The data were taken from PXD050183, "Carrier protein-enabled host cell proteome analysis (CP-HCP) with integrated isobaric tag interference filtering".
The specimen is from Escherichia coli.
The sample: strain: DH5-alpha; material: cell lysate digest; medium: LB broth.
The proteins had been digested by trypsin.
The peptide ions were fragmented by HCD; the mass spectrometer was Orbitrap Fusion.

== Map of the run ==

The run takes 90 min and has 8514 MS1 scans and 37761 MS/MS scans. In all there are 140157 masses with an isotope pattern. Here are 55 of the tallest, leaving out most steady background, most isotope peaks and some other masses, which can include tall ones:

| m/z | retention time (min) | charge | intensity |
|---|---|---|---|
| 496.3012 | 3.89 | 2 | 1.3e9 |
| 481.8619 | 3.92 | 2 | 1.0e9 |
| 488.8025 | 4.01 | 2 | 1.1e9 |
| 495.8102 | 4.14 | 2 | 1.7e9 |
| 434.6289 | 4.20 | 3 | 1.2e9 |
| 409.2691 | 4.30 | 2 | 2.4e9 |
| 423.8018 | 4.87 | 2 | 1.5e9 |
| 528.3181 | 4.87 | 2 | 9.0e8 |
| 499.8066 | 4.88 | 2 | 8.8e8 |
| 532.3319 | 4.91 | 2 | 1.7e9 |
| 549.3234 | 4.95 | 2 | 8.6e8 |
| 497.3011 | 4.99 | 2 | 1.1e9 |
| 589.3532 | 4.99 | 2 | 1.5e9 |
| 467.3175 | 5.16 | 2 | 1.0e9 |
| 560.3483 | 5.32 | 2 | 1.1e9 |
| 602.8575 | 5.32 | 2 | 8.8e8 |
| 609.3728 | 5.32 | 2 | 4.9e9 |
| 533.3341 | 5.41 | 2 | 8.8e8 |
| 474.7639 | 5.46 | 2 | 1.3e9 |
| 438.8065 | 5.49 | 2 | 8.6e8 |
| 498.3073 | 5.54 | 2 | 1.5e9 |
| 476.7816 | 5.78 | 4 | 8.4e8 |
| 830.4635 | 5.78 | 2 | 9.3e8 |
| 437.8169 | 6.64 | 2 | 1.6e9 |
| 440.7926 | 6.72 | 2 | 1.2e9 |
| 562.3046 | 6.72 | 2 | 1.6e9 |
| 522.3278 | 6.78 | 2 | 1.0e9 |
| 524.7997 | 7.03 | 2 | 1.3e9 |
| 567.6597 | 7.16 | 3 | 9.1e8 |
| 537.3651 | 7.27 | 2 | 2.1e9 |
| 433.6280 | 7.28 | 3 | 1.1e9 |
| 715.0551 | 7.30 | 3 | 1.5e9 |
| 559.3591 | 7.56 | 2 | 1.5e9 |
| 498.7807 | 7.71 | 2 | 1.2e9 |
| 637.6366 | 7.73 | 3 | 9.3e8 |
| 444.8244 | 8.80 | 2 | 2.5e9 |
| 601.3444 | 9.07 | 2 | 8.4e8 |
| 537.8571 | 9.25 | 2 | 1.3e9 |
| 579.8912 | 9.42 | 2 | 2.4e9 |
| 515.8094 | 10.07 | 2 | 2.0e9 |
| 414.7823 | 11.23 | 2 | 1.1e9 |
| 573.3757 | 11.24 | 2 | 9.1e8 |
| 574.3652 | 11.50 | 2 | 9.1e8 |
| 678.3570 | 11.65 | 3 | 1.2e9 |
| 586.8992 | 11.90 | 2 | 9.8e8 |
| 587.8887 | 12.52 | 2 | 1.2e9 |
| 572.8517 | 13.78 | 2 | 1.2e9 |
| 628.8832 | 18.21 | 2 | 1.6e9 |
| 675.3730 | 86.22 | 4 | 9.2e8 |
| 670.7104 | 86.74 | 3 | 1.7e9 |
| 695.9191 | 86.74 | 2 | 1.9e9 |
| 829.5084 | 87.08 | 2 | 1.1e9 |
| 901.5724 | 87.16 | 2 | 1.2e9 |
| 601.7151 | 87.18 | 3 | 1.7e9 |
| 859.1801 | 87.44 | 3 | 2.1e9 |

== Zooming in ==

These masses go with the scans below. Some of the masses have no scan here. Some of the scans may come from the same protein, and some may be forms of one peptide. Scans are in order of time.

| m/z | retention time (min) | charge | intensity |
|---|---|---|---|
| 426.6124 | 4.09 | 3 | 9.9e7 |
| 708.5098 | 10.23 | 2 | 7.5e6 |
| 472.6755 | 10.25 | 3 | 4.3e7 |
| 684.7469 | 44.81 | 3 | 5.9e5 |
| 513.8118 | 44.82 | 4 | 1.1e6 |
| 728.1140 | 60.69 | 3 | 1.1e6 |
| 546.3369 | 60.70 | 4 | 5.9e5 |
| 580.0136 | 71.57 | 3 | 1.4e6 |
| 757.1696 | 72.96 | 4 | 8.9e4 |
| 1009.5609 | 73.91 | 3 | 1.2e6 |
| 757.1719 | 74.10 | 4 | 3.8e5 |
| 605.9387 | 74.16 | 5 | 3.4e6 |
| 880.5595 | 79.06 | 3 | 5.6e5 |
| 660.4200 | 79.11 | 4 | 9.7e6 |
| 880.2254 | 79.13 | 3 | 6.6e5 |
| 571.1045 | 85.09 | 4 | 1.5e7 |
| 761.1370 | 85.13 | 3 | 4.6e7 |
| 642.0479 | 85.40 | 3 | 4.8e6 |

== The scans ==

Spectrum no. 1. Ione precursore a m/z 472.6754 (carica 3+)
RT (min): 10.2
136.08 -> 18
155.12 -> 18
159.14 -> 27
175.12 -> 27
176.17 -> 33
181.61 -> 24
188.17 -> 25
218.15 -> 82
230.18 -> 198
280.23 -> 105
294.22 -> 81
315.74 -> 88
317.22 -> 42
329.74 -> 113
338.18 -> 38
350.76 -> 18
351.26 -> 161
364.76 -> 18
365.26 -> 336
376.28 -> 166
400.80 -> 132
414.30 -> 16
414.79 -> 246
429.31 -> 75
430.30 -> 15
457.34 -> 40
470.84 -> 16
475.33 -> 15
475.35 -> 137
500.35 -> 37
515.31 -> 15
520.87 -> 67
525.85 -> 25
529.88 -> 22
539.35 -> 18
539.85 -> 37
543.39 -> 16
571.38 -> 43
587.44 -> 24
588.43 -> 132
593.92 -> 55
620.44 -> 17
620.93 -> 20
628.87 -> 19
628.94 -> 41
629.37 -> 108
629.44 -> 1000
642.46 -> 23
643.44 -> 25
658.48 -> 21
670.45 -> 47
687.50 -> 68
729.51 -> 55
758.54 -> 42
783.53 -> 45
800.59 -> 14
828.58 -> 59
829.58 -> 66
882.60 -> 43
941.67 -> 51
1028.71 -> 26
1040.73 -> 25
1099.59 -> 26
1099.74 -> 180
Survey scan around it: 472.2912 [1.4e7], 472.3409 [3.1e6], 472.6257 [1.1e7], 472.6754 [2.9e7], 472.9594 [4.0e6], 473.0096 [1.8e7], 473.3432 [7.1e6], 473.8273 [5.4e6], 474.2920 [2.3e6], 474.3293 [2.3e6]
Matched peaks:
| m/z | ion |
|---|---|
| 376.28 | y1 |
| 475.35 | y2 |
| 588.43 | y3 |
| 687.50 | y4 |
| 758.54 | y5 |
| 829.58 | y6 |
| 587.44 | b1 |
| 294.22 | b1^2 |
| 658.48 | b2 |
| 329.74 | b2^2 |
| 729.51 | b3 |
| 365.26 | b3^2 |
| 828.58 | b4 |
| 414.79 | b4^2 |
| 941.67 | b5 |
| 1040.73 | b6 |
| 520.87 | b6^2 |
| 457.34 | y2-H2O |
| 800.59 | a4 |
Best candidate: [TMT6plex]-K[TMT6plex]AAVLVK[TMT6plex]
Probability correct: 0.99
Close rivals: none in contention
Source protein: Large ribosomal subunit protein uL22 (rplV, P61177)

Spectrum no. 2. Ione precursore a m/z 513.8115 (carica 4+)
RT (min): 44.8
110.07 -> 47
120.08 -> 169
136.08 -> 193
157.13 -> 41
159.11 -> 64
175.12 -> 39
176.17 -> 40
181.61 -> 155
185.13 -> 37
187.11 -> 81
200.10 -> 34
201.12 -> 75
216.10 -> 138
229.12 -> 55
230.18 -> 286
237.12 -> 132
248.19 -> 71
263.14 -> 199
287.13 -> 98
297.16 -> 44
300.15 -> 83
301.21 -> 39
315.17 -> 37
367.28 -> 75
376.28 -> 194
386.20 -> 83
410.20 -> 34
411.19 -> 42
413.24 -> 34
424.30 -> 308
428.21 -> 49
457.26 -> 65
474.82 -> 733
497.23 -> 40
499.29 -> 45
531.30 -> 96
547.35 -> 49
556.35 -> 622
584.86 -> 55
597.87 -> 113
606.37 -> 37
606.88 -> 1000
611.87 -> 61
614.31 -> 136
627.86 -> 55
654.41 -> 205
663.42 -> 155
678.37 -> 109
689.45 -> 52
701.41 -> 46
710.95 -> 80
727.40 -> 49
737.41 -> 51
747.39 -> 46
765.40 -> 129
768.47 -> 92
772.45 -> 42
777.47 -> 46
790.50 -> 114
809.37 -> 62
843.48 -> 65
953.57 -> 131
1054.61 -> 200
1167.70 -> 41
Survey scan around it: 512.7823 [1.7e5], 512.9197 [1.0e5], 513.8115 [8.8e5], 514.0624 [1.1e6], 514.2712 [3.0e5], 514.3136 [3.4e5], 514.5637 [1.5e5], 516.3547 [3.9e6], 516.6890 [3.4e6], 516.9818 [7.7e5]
Matched peaks:
| m/z | ion |
|---|---|
| 376.28 | y1 |
| 367.28 | y2^2 |
| 424.30 | y3^2 |
| 474.82 | y4^2 |
| 556.35 | y5^2 |
| 606.88 | y6^2 |
| 663.42 | y7^2 |
| 777.47 | y9^2 |
| 187.11 | b2 |
| 315.17 | b3 |
| 386.20 | b4 |
| 499.29 | b5 |
| 614.31 | b6 |
| 727.40 | b7 |
| 547.35 | y5-H2O^2 |
| 597.87 | y6-H2O^2 |
| 654.41 | y7-H2O^2 |
| 710.95 | y8-H2O^2 |
| 768.47 | y9-H2O^2 |
| 297.16 | b3-H2O |
| 159.11 | a2 |
| 157.13 | internal AL-CO |
| 185.13 | internal AL |
| 200.10 | internal QA |
| 201.12 | internal LD-CO |
| 216.10 | internal SQ |
| 229.12 | internal LD |
| 287.13 | internal SQA |
| 300.15 | internal ALD |
| 136.08 | imm Y |
Best candidate: VSQALDILTYTNK[TMT6plex]K[TMT6plex]
Probability correct: 0.99
Close rivals: none in contention
Source protein: Large ribosomal subunit protein uL22 (rplV, P61177)

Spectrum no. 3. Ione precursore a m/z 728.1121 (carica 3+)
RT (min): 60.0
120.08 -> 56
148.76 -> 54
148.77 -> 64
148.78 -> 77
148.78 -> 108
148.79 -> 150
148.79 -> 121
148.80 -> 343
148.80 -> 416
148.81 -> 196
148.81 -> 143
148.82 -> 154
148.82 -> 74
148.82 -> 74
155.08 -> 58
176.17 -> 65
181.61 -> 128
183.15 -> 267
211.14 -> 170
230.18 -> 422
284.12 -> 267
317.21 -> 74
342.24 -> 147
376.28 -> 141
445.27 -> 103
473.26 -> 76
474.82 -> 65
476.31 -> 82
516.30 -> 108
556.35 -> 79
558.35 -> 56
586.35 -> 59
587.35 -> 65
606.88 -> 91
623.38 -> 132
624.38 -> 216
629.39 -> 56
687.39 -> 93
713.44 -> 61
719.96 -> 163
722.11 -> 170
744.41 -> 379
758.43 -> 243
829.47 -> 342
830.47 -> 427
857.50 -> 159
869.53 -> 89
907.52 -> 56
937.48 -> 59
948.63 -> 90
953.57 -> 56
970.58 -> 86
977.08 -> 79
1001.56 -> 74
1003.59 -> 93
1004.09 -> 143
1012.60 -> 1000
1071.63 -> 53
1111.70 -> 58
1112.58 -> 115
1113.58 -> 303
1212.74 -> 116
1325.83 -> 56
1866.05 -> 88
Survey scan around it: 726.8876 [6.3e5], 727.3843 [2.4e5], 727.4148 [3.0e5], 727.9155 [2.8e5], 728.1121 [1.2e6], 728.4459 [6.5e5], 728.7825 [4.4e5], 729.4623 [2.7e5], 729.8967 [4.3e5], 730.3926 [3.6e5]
Relative to scan 2, the neutral mass is about 130.10 Da heavier. The peaks in common include scan 2's y1, y4^2, y5^2 and y6^2. Moved by the same mass: scan 2's b2 to 317.21 (b1 here), b3 to 445.27 (b2 here), b4 to 516.30 (b3 here), b5 to 629.39 (b4 here), b6 to 744.41 (b5 here).
Matched peaks:
| m/z | ion |
|---|---|
| 376.28 | y1 |
| 948.63 | y4 |
| 474.82 | y4^2 |
| 1111.70 | y5 |
| 556.35 | y5^2 |
| 1212.74 | y6 |
| 606.88 | y6^2 |
| 1325.83 | y7 |
| 719.96 | y8^2 |
| 869.53 | y11^2 |
| 317.21 | b1 |
| 445.27 | b2 |
| 516.30 | b3 |
| 629.39 | b4 |
| 744.41 | b5 |
| 857.50 | b6 |
| 970.58 | b7 |
| 1071.63 | b8 |
| 953.57 | b7-NH3 |
| 722.11 | precursor-H2O^3 |
Best candidate: [TMT6plex]-SQALDILTYTNK[TMT6plex]K[TMT6plex]
Probability correct: 0.99
Close rivals: none in contention
Source protein: Large ribosomal subunit protein uL22 (rplV, P61177)

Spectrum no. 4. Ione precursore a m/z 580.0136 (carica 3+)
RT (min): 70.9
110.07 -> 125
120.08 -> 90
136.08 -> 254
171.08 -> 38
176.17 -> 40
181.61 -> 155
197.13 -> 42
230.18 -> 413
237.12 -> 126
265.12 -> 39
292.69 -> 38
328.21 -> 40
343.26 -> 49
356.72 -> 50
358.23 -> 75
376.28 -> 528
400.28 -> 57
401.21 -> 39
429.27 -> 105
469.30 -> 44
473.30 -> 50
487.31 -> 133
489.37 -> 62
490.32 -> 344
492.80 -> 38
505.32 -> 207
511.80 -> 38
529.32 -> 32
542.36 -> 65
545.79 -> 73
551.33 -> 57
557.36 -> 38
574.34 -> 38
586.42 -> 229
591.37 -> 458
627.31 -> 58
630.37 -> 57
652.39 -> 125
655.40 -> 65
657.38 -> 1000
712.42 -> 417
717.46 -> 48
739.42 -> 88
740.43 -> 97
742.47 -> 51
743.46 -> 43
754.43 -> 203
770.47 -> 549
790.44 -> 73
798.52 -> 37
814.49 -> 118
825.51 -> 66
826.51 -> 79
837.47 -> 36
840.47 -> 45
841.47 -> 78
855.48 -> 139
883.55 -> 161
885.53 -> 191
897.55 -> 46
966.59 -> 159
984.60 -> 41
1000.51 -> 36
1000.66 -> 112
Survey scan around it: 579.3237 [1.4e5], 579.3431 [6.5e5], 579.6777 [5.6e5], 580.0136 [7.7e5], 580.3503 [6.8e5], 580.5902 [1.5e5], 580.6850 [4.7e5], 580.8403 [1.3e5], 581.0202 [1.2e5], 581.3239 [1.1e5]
Matched peaks:
| m/z | ion |
|---|---|
| 376.28 | y1 |
| 490.32 | y2 |
| 591.37 | y3 |
| 754.43 | y4 |
| 855.48 | y5 |
| 358.23 | b1 |
| 429.27 | b2 |
| 542.36 | b3 |
| 657.38 | b4 |
| 770.47 | b5 |
| 883.55 | b6 |
| 984.60 | b7 |
| 473.30 | y2-NH3 |
| 837.47 | y5-H2O |
| 966.59 | b7-H2O |
| 742.47 | a5 |
| 574.34 | precursor-NH3^3 |
| 136.08 | imm Y |
Best candidate: [TMT6plex]-QALDILTYTNK[TMT6plex]
Probability correct: 0.99
Close rivals: none in contention
Source protein: Large ribosomal subunit protein uL22 (rplV, P61177)

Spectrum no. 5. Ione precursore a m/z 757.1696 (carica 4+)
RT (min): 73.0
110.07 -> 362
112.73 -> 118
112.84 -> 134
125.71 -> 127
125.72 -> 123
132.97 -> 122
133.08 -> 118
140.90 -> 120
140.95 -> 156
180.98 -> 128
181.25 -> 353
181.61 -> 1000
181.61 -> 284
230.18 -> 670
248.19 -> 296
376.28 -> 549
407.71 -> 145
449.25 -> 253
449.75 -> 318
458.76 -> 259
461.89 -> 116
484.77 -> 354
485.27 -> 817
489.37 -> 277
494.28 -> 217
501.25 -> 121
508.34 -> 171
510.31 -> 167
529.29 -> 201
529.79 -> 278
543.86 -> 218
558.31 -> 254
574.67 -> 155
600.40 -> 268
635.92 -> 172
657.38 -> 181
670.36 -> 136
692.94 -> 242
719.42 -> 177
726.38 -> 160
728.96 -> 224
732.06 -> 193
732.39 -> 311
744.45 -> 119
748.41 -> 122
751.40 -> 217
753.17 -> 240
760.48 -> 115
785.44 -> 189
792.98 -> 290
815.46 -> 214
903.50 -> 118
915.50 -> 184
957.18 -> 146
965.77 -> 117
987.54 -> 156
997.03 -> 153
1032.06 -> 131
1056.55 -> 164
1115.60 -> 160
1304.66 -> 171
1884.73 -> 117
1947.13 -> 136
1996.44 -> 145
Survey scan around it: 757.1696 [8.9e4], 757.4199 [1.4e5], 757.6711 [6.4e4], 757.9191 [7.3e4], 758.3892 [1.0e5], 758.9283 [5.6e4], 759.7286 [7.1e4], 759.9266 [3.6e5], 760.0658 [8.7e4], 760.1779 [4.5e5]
Matched peaks:
| m/z | ion |
|---|---|
| 376.28 | y1 |
| 489.37 | y2 |
| 719.42 | y4 |
| 1304.66 | y10 |
| 508.34 | b5^2 |
| 543.86 | b6^2 |
| 600.40 | b7^2 |
| 635.92 | b8^2 |
| 692.94 | b9^2 |
| 792.98 | b11^2 |
| 574.67 | b12^3 |
| 732.06 | b17^3 |
| 529.29 | y8-H2O^2 |
| 110.07 | imm H |
| 732.39 | b17^3 13C |
Best candidate: [TMT6plex]-K[TMT6plex]VLESAIANAEHNDGADIDDLK[TMT6plex]
Probability correct: 0.99
Close rivals: none in contention
Source protein: Large ribosomal subunit protein uL22 (rplV, P61177)

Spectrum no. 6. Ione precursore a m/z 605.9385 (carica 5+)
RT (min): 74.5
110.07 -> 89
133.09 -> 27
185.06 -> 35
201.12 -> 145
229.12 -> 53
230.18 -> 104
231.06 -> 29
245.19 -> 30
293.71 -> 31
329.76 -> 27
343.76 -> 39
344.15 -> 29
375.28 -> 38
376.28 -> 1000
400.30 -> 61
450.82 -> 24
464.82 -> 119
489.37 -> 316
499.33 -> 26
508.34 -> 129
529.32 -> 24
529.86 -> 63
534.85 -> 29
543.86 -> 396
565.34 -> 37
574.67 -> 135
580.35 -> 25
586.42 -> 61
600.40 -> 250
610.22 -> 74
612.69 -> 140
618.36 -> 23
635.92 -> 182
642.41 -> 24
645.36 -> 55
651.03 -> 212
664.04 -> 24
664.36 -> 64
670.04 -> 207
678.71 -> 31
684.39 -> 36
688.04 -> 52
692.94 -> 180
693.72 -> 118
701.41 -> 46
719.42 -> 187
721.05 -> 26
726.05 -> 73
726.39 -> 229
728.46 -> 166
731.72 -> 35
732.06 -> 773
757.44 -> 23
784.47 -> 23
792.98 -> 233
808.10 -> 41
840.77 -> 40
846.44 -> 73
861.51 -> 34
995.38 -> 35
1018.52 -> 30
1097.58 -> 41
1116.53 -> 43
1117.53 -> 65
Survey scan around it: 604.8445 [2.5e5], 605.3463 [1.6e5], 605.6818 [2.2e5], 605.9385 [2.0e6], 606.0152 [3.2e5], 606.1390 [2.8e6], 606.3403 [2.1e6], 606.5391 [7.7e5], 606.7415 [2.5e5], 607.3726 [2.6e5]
Same neutral mass as scan 5, in a different charge state, but 2 min later. The peaks in common include scan 5's b8^2, b9^2, b11^2, b12^3, b17^3, y1, y2 and y4.
Matched peaks:
| m/z | ion |
|---|---|
| 376.28 | y1 |
| 489.37 | y2 |
| 245.19 | y2^2 |
| 719.42 | y4 |
| 343.76 | b2^2 |
| 400.30 | b3^2 |
| 464.82 | b4^2 |
| 508.34 | b5^2 |
| 543.86 | b6^2 |
| 600.40 | b7^2 |
| 635.92 | b8^2 |
| 692.94 | b9^2 |
| 728.46 | b10^2 |
| 792.98 | b11^2 |
| 861.51 | b12^2 |
| 574.67 | b12^3 |
| 612.69 | b13^3 |
| 651.03 | b14^3 |
| 670.04 | b15^3 |
| 693.72 | b16^3 |
| 1097.58 | b17^2 |
| 732.06 | b17^3 |
| 808.10 | b19^3 |
| 846.44 | b20^3 |
| 701.41 | y4-H2O |
| 499.33 | b5-H2O^2 |
| 534.85 | b6-H2O^2 |
| 784.47 | b11-NH3^2 |
| 201.12 | internal DI-CO |
| 229.12 | internal DI |
| 231.06 | internal DD |
| 344.15 | internal DID |
| 110.07 | imm H |
Best candidate: [TMT6plex]-K[TMT6plex]VLESAIANAEHNDGADIDDLK[TMT6plex]
Probability correct: 0.99
Close rivals: none in contention
Source protein: Large ribosomal subunit protein uL22 (rplV, P61177)

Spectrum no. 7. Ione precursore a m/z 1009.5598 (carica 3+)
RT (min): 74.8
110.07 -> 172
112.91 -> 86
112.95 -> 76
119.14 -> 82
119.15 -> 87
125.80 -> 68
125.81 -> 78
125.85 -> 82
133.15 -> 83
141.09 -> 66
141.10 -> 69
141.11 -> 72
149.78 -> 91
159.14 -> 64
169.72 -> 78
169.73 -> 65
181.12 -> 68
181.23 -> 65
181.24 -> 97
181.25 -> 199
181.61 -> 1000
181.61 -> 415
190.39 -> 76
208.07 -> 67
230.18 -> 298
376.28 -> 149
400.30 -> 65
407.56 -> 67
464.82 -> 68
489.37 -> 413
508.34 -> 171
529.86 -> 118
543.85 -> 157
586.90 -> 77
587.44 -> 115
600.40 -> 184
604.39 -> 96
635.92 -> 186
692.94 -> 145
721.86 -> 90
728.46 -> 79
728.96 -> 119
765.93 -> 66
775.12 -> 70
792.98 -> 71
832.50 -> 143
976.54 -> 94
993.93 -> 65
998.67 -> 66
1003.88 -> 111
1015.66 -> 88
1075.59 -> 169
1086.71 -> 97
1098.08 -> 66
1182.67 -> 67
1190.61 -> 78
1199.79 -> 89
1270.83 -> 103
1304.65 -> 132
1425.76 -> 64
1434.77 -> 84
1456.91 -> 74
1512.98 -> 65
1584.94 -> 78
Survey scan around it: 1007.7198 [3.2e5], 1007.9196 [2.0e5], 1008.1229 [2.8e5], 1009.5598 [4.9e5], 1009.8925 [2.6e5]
Compared with scan 6, this peptide measures about 1.00 Da heavier. The peaks in common include scan 6's b6^2, b7^2, b8^2, b9^2, b10^2, b11^2, y1 and y2. Moved by the same mass, divided by the ion's charge: scan 6's b17^2 to 1098.08.
Matched peaks:
| m/z | ion |
|---|---|
| 376.28 | y1 |
| 489.37 | y2 |
| 604.39 | y3 |
| 832.50 | y5 |
| 1075.59 | y8 |
| 1190.61 | y9 |
| 721.86 | y11^2 |
| 587.44 | b1 |
| 400.30 | b3^2 |
| 464.82 | b4^2 |
| 1015.66 | b5 |
| 508.34 | b5^2 |
| 1086.71 | b6 |
| 543.85 | b6^2 |
| 1199.79 | b7 |
| 600.40 | b7^2 |
| 1270.83 | b8 |
| 635.92 | b8^2 |
| 692.94 | b9^2 |
| 728.46 | b10^2 |
| 1584.94 | b11 |
| 792.98 | b11^2 |
| 976.54 | b14^2 |
| 1098.08 | b17^2 |
| 1003.88 | precursor-NH3^3 |
| 110.07 | imm H |
| 728.96 | b10^2 13C |
Best candidate: [TMT6plex]-K[TMT6plex]VLESAIANAEHN[Deamidated]DGADIDDLK[TMT6plex]
Probability correct: 0.65
Close rivals: [TMT6plex]-K[TMT6plex]VLESAIANAEHNDGADIDDLK[TMT6plex] isolated at M+1 - 0.25
A deamidated peptide is hard to tell from a heavier isotope of the unmodified one.
Source protein: Large ribosomal subunit protein uL22 (rplV, P61177)

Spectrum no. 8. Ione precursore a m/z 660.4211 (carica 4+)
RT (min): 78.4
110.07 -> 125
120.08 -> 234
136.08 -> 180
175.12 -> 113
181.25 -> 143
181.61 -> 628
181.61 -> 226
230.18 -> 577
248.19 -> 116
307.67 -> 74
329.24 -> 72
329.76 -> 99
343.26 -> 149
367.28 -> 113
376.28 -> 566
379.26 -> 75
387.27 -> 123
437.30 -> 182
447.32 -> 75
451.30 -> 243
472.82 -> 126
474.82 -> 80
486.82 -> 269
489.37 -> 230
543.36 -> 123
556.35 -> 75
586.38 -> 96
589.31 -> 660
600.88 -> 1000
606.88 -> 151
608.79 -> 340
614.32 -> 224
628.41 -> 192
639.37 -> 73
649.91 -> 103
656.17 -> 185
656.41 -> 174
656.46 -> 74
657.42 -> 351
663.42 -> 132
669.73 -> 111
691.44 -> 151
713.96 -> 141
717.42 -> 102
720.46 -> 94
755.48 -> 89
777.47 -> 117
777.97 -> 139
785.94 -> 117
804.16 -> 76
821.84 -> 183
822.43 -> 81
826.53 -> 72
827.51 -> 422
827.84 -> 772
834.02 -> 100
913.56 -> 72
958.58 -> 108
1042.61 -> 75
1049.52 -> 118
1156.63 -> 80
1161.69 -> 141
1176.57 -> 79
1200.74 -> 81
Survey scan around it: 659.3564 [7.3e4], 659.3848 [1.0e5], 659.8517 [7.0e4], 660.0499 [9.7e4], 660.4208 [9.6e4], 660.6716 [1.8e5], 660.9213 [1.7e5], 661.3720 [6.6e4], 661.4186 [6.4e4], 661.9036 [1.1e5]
Against scan 3, the neutral mass is about 456.34 Da heavier. Recurring here: that scan's y1, y4^2, y5^2 and y6^2. Shifted by that mass: that scan's b5 to 1200.74 (b7 here).
Matched peaks:
| m/z | ion |
|---|---|
| 376.28 | y1 |
| 367.28 | y2^2 |
| 474.82 | y4^2 |
| 556.35 | y5^2 |
| 606.88 | y6^2 |
| 663.42 | y7^2 |
| 777.47 | y9^2 |
| 834.02 | y10^2 |
| 387.27 | b3^2 |
| 451.30 | b4^2 |
| 486.82 | b5^2 |
| 543.36 | b6^2 |
| 1200.74 | b7 |
| 600.88 | b7^2 |
| 657.42 | b8^2 |
| 713.96 | b9^2 |
| 755.48 | b10-H2O^2 |
| 656.17 | precursor-NH3^4 |
| 136.08 | imm Y |
| 656.41 | precursor-NH3^4 13C |
| 777.97 | y9^2 13C |
Best candidate: [TMT6plex]-K[TMT6plex]VSQALDILTYTNK[TMT6plex]K[TMT6plex]
Probability correct: 0.99
Close rivals: none in contention
Source protein: Large ribosomal subunit protein uL22 (rplV, P61177)

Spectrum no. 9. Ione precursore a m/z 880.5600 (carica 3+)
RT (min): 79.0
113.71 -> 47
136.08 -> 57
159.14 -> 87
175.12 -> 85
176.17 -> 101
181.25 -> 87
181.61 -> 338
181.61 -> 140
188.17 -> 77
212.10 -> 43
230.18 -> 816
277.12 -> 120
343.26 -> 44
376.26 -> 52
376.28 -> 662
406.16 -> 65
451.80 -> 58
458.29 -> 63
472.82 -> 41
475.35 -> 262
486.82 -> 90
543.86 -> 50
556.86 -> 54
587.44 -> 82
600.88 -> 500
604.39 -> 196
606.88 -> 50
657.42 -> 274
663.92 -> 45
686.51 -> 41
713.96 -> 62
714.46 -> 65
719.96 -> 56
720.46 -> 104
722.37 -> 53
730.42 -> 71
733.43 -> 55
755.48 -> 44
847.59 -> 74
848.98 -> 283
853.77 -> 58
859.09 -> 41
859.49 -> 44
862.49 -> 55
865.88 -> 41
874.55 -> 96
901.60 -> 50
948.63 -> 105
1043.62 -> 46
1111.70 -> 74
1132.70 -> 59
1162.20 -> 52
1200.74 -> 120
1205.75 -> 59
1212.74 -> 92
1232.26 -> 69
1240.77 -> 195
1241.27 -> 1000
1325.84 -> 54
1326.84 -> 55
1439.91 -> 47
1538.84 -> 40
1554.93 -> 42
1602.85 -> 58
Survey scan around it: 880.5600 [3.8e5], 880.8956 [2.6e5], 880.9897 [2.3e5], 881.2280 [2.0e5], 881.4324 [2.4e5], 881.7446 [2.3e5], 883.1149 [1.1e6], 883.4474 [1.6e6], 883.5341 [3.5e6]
Matched peaks:
| m/z | ion |
|---|---|
| 376.28 | y1 |
| 847.59 | y3 |
| 948.63 | y4 |
| 1111.70 | y5 |
| 1212.74 | y6 |
| 606.88 | y6^2 |
| 1325.84 | y7 |
| 719.96 | y8^2 |
| 587.44 | b1 |
| 686.51 | b2 |
| 901.60 | b4 |
| 486.82 | b5^2 |
| 1200.74 | b7 |
| 600.88 | b7^2 |
| 657.42 | b8^2 |
| 713.96 | b9^2 |
| 755.48 | b10-H2O^2 |
| 874.55 | precursor-NH3^3 |
| 136.08 | imm Y |
| 714.46 | b9^2 13C |
| 720.46 | y8^2 13C |
| 1326.84 | y7 13C |
Best candidate: [TMT6plex]-K[TMT6plex]VSQALDILTYTNK[TMT6plex]K[TMT6plex] isolated at M+1
Probability correct: 0.99
Close rivals: none in contention
Source protein: Large ribosomal subunit protein uL22 (rplV, P61177)

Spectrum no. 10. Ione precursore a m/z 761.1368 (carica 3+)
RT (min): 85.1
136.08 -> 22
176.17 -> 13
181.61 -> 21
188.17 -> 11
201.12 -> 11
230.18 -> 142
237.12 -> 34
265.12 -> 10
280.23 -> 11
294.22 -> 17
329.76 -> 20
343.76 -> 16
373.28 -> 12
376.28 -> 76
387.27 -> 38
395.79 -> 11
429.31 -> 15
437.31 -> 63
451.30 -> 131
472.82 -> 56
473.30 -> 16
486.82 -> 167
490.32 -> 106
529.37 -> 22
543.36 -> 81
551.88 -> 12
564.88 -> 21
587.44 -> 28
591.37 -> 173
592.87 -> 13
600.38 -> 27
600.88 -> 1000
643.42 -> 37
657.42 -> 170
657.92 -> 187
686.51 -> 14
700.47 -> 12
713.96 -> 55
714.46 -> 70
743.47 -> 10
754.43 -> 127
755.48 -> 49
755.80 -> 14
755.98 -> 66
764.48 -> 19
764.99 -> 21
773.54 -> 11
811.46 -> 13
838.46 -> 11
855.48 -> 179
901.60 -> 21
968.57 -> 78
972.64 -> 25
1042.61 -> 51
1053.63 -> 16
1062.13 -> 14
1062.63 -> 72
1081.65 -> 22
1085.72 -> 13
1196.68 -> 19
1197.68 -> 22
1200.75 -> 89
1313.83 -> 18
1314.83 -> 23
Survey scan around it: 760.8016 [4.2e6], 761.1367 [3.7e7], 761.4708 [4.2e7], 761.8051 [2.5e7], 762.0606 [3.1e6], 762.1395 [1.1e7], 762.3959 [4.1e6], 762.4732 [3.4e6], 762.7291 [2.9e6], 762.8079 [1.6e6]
Compared with scan 8, this peptide measures about 357.27 Da lighter. The peaks in common include that scan's b4^2, b5^2, b6^2, b7, b7^2, b8^2, b9^2 and y1.
Matched peaks:
| m/z | ion |
|---|---|
| 376.28 | y1 |
| 490.32 | y2 |
| 591.37 | y3 |
| 754.43 | y4 |
| 855.48 | y5 |
| 968.57 | y6 |
| 1081.65 | y7 |
| 1196.68 | y8 |
| 587.44 | b1 |
| 294.22 | b1^2 |
| 686.51 | b2 |
| 343.76 | b2^2 |
| 773.54 | b3 |
| 387.27 | b3^2 |
| 901.60 | b4 |
| 451.30 | b4^2 |
| 972.64 | b5 |
| 486.82 | b5^2 |
| 1085.72 | b6 |
| 543.36 | b6^2 |
| 1200.75 | b7 |
| 600.88 | b7^2 |
| 1313.83 | b8 |
| 657.42 | b8^2 |
| 713.96 | b9^2 |
| 764.48 | b10^2 |
| 473.30 | y2-NH3 |
| 838.46 | y5-NH3 |
| 755.48 | b10-H2O^2 |
| 755.98 | b10-NH3^2 |
| 136.08 | imm Y |
| 657.92 | b8^2 13C |
| 714.46 | b9^2 13C |
| 764.99 | b10^2 13C |
| 1197.68 | y8 13C |
| 1314.83 | b8 13C |
Best candidate: [TMT6plex]-K[TMT6plex]VSQALDILTYTNK[TMT6plex]
Probability correct: 0.99
Close rivals: none in contention
Source protein: Large ribosomal subunit protein uL22 (rplV, P61177)

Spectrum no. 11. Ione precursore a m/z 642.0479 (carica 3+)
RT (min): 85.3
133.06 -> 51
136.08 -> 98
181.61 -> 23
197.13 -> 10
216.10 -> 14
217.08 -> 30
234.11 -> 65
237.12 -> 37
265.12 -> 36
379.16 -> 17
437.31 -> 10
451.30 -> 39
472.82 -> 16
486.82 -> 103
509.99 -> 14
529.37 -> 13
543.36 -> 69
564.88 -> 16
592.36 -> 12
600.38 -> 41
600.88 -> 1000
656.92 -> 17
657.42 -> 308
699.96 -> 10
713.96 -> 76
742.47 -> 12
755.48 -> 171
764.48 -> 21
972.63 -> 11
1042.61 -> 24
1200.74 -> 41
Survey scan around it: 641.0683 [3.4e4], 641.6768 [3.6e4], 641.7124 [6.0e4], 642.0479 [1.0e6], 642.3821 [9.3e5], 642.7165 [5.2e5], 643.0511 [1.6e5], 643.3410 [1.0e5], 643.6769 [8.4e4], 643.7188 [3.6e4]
Against scan 10, this peptide measures about 357.27 Da lighter. The peaks in common include scan 10's b5, b5^2, b6^2, b7, b7^2, b8^2, b9^2 and b10^2. Moved by the same mass: scan 10's y2 to 133.06 (y1 here), y3 to 234.11 (y2 here).
Matched peaks:
| m/z | ion |
|---|---|
| 133.06 | y1 |
| 234.11 | y2 |
| 451.30 | b4^2 |
| 972.63 | b5 |
| 486.82 | b5^2 |
| 543.36 | b6^2 |
| 1200.74 | b7 |
| 600.88 | b7^2 |
| 657.42 | b8^2 |
| 713.96 | b9^2 |
| 764.48 | b10^2 |
| 216.10 | y2-H2O |
| 217.08 | y2-NH3 |
| 379.16 | y3-H2O |
| 592.36 | b7-NH3^2 |
| 755.48 | b10-H2O^2 |
| 237.12 | internal TY-CO |
| 265.12 | internal TY |
| 136.08 | imm Y |
Best candidate: [TMT6plex]-K[TMT6plex]VSQALDILTYTN
Probability correct: 0.99
Close rivals: none in contention
Source protein: Large ribosomal subunit protein uL22 (rplV, P61177)

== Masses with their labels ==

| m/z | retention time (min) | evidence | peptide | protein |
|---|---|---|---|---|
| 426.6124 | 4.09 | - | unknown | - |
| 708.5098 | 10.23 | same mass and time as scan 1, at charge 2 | [TMT6plex]-K[TMT6plex]AAVLVK[TMT6plex] | rplV |
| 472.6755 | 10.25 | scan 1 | [TMT6plex]-K[TMT6plex]AAVLVK[TMT6plex] | rplV |
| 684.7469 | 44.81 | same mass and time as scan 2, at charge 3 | VSQALDILTYTNK[TMT6plex]K[TMT6plex] | rplV |
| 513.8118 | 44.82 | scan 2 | VSQALDILTYTNK[TMT6plex]K[TMT6plex] | rplV |
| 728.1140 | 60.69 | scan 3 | [TMT6plex]-SQALDILTYTNK[TMT6plex]K[TMT6plex] | rplV |
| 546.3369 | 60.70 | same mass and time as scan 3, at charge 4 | [TMT6plex]-SQALDILTYTNK[TMT6plex]K[TMT6plex] | rplV |
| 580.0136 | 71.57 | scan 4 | [TMT6plex]-QALDILTYTNK[TMT6plex] | rplV |
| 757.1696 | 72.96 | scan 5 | [TMT6plex]-K[TMT6plex]VLESAIANAEHNDGADIDDLK[TMT6plex] | rplV |
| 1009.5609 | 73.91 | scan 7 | [TMT6plex]-K[TMT6plex]VLESAIANAEHN[Deamidated]DGADIDDLK[TMT6plex] (uncertain) | rplV |
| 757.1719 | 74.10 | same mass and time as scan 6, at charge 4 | [TMT6plex]-K[TMT6plex]VLESAIANAEHNDGADIDDLK[TMT6plex] | rplV |
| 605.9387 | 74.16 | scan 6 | [TMT6plex]-K[TMT6plex]VLESAIANAEHNDGADIDDLK[TMT6plex] | rplV |
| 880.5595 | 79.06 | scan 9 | [TMT6plex]-K[TMT6plex]VSQALDILTYTNK[TMT6plex]K[TMT6plex] isolated at M+1 | rplV |
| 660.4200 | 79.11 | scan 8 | [TMT6plex]-K[TMT6plex]VSQALDILTYTNK[TMT6plex]K[TMT6plex] | rplV |
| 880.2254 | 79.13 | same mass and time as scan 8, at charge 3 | [TMT6plex]-K[TMT6plex]VSQALDILTYTNK[TMT6plex]K[TMT6plex] | rplV |
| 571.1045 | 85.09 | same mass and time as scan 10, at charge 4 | [TMT6plex]-K[TMT6plex]VSQALDILTYTNK[TMT6plex] | rplV |
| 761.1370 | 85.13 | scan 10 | [TMT6plex]-K[TMT6plex]VSQALDILTYTNK[TMT6plex] | rplV |
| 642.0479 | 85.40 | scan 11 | [TMT6plex]-K[TMT6plex]VSQALDILTYTN | rplV |

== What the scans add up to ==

- Scans 1, 2, 3, 4, 5, 6, 7, 8, 9, 10 and 11: 8 peptides of Large ribosomal subunit protein uL22 (rplV, P61177). These scans cover residues 28-70 of its 110 residues.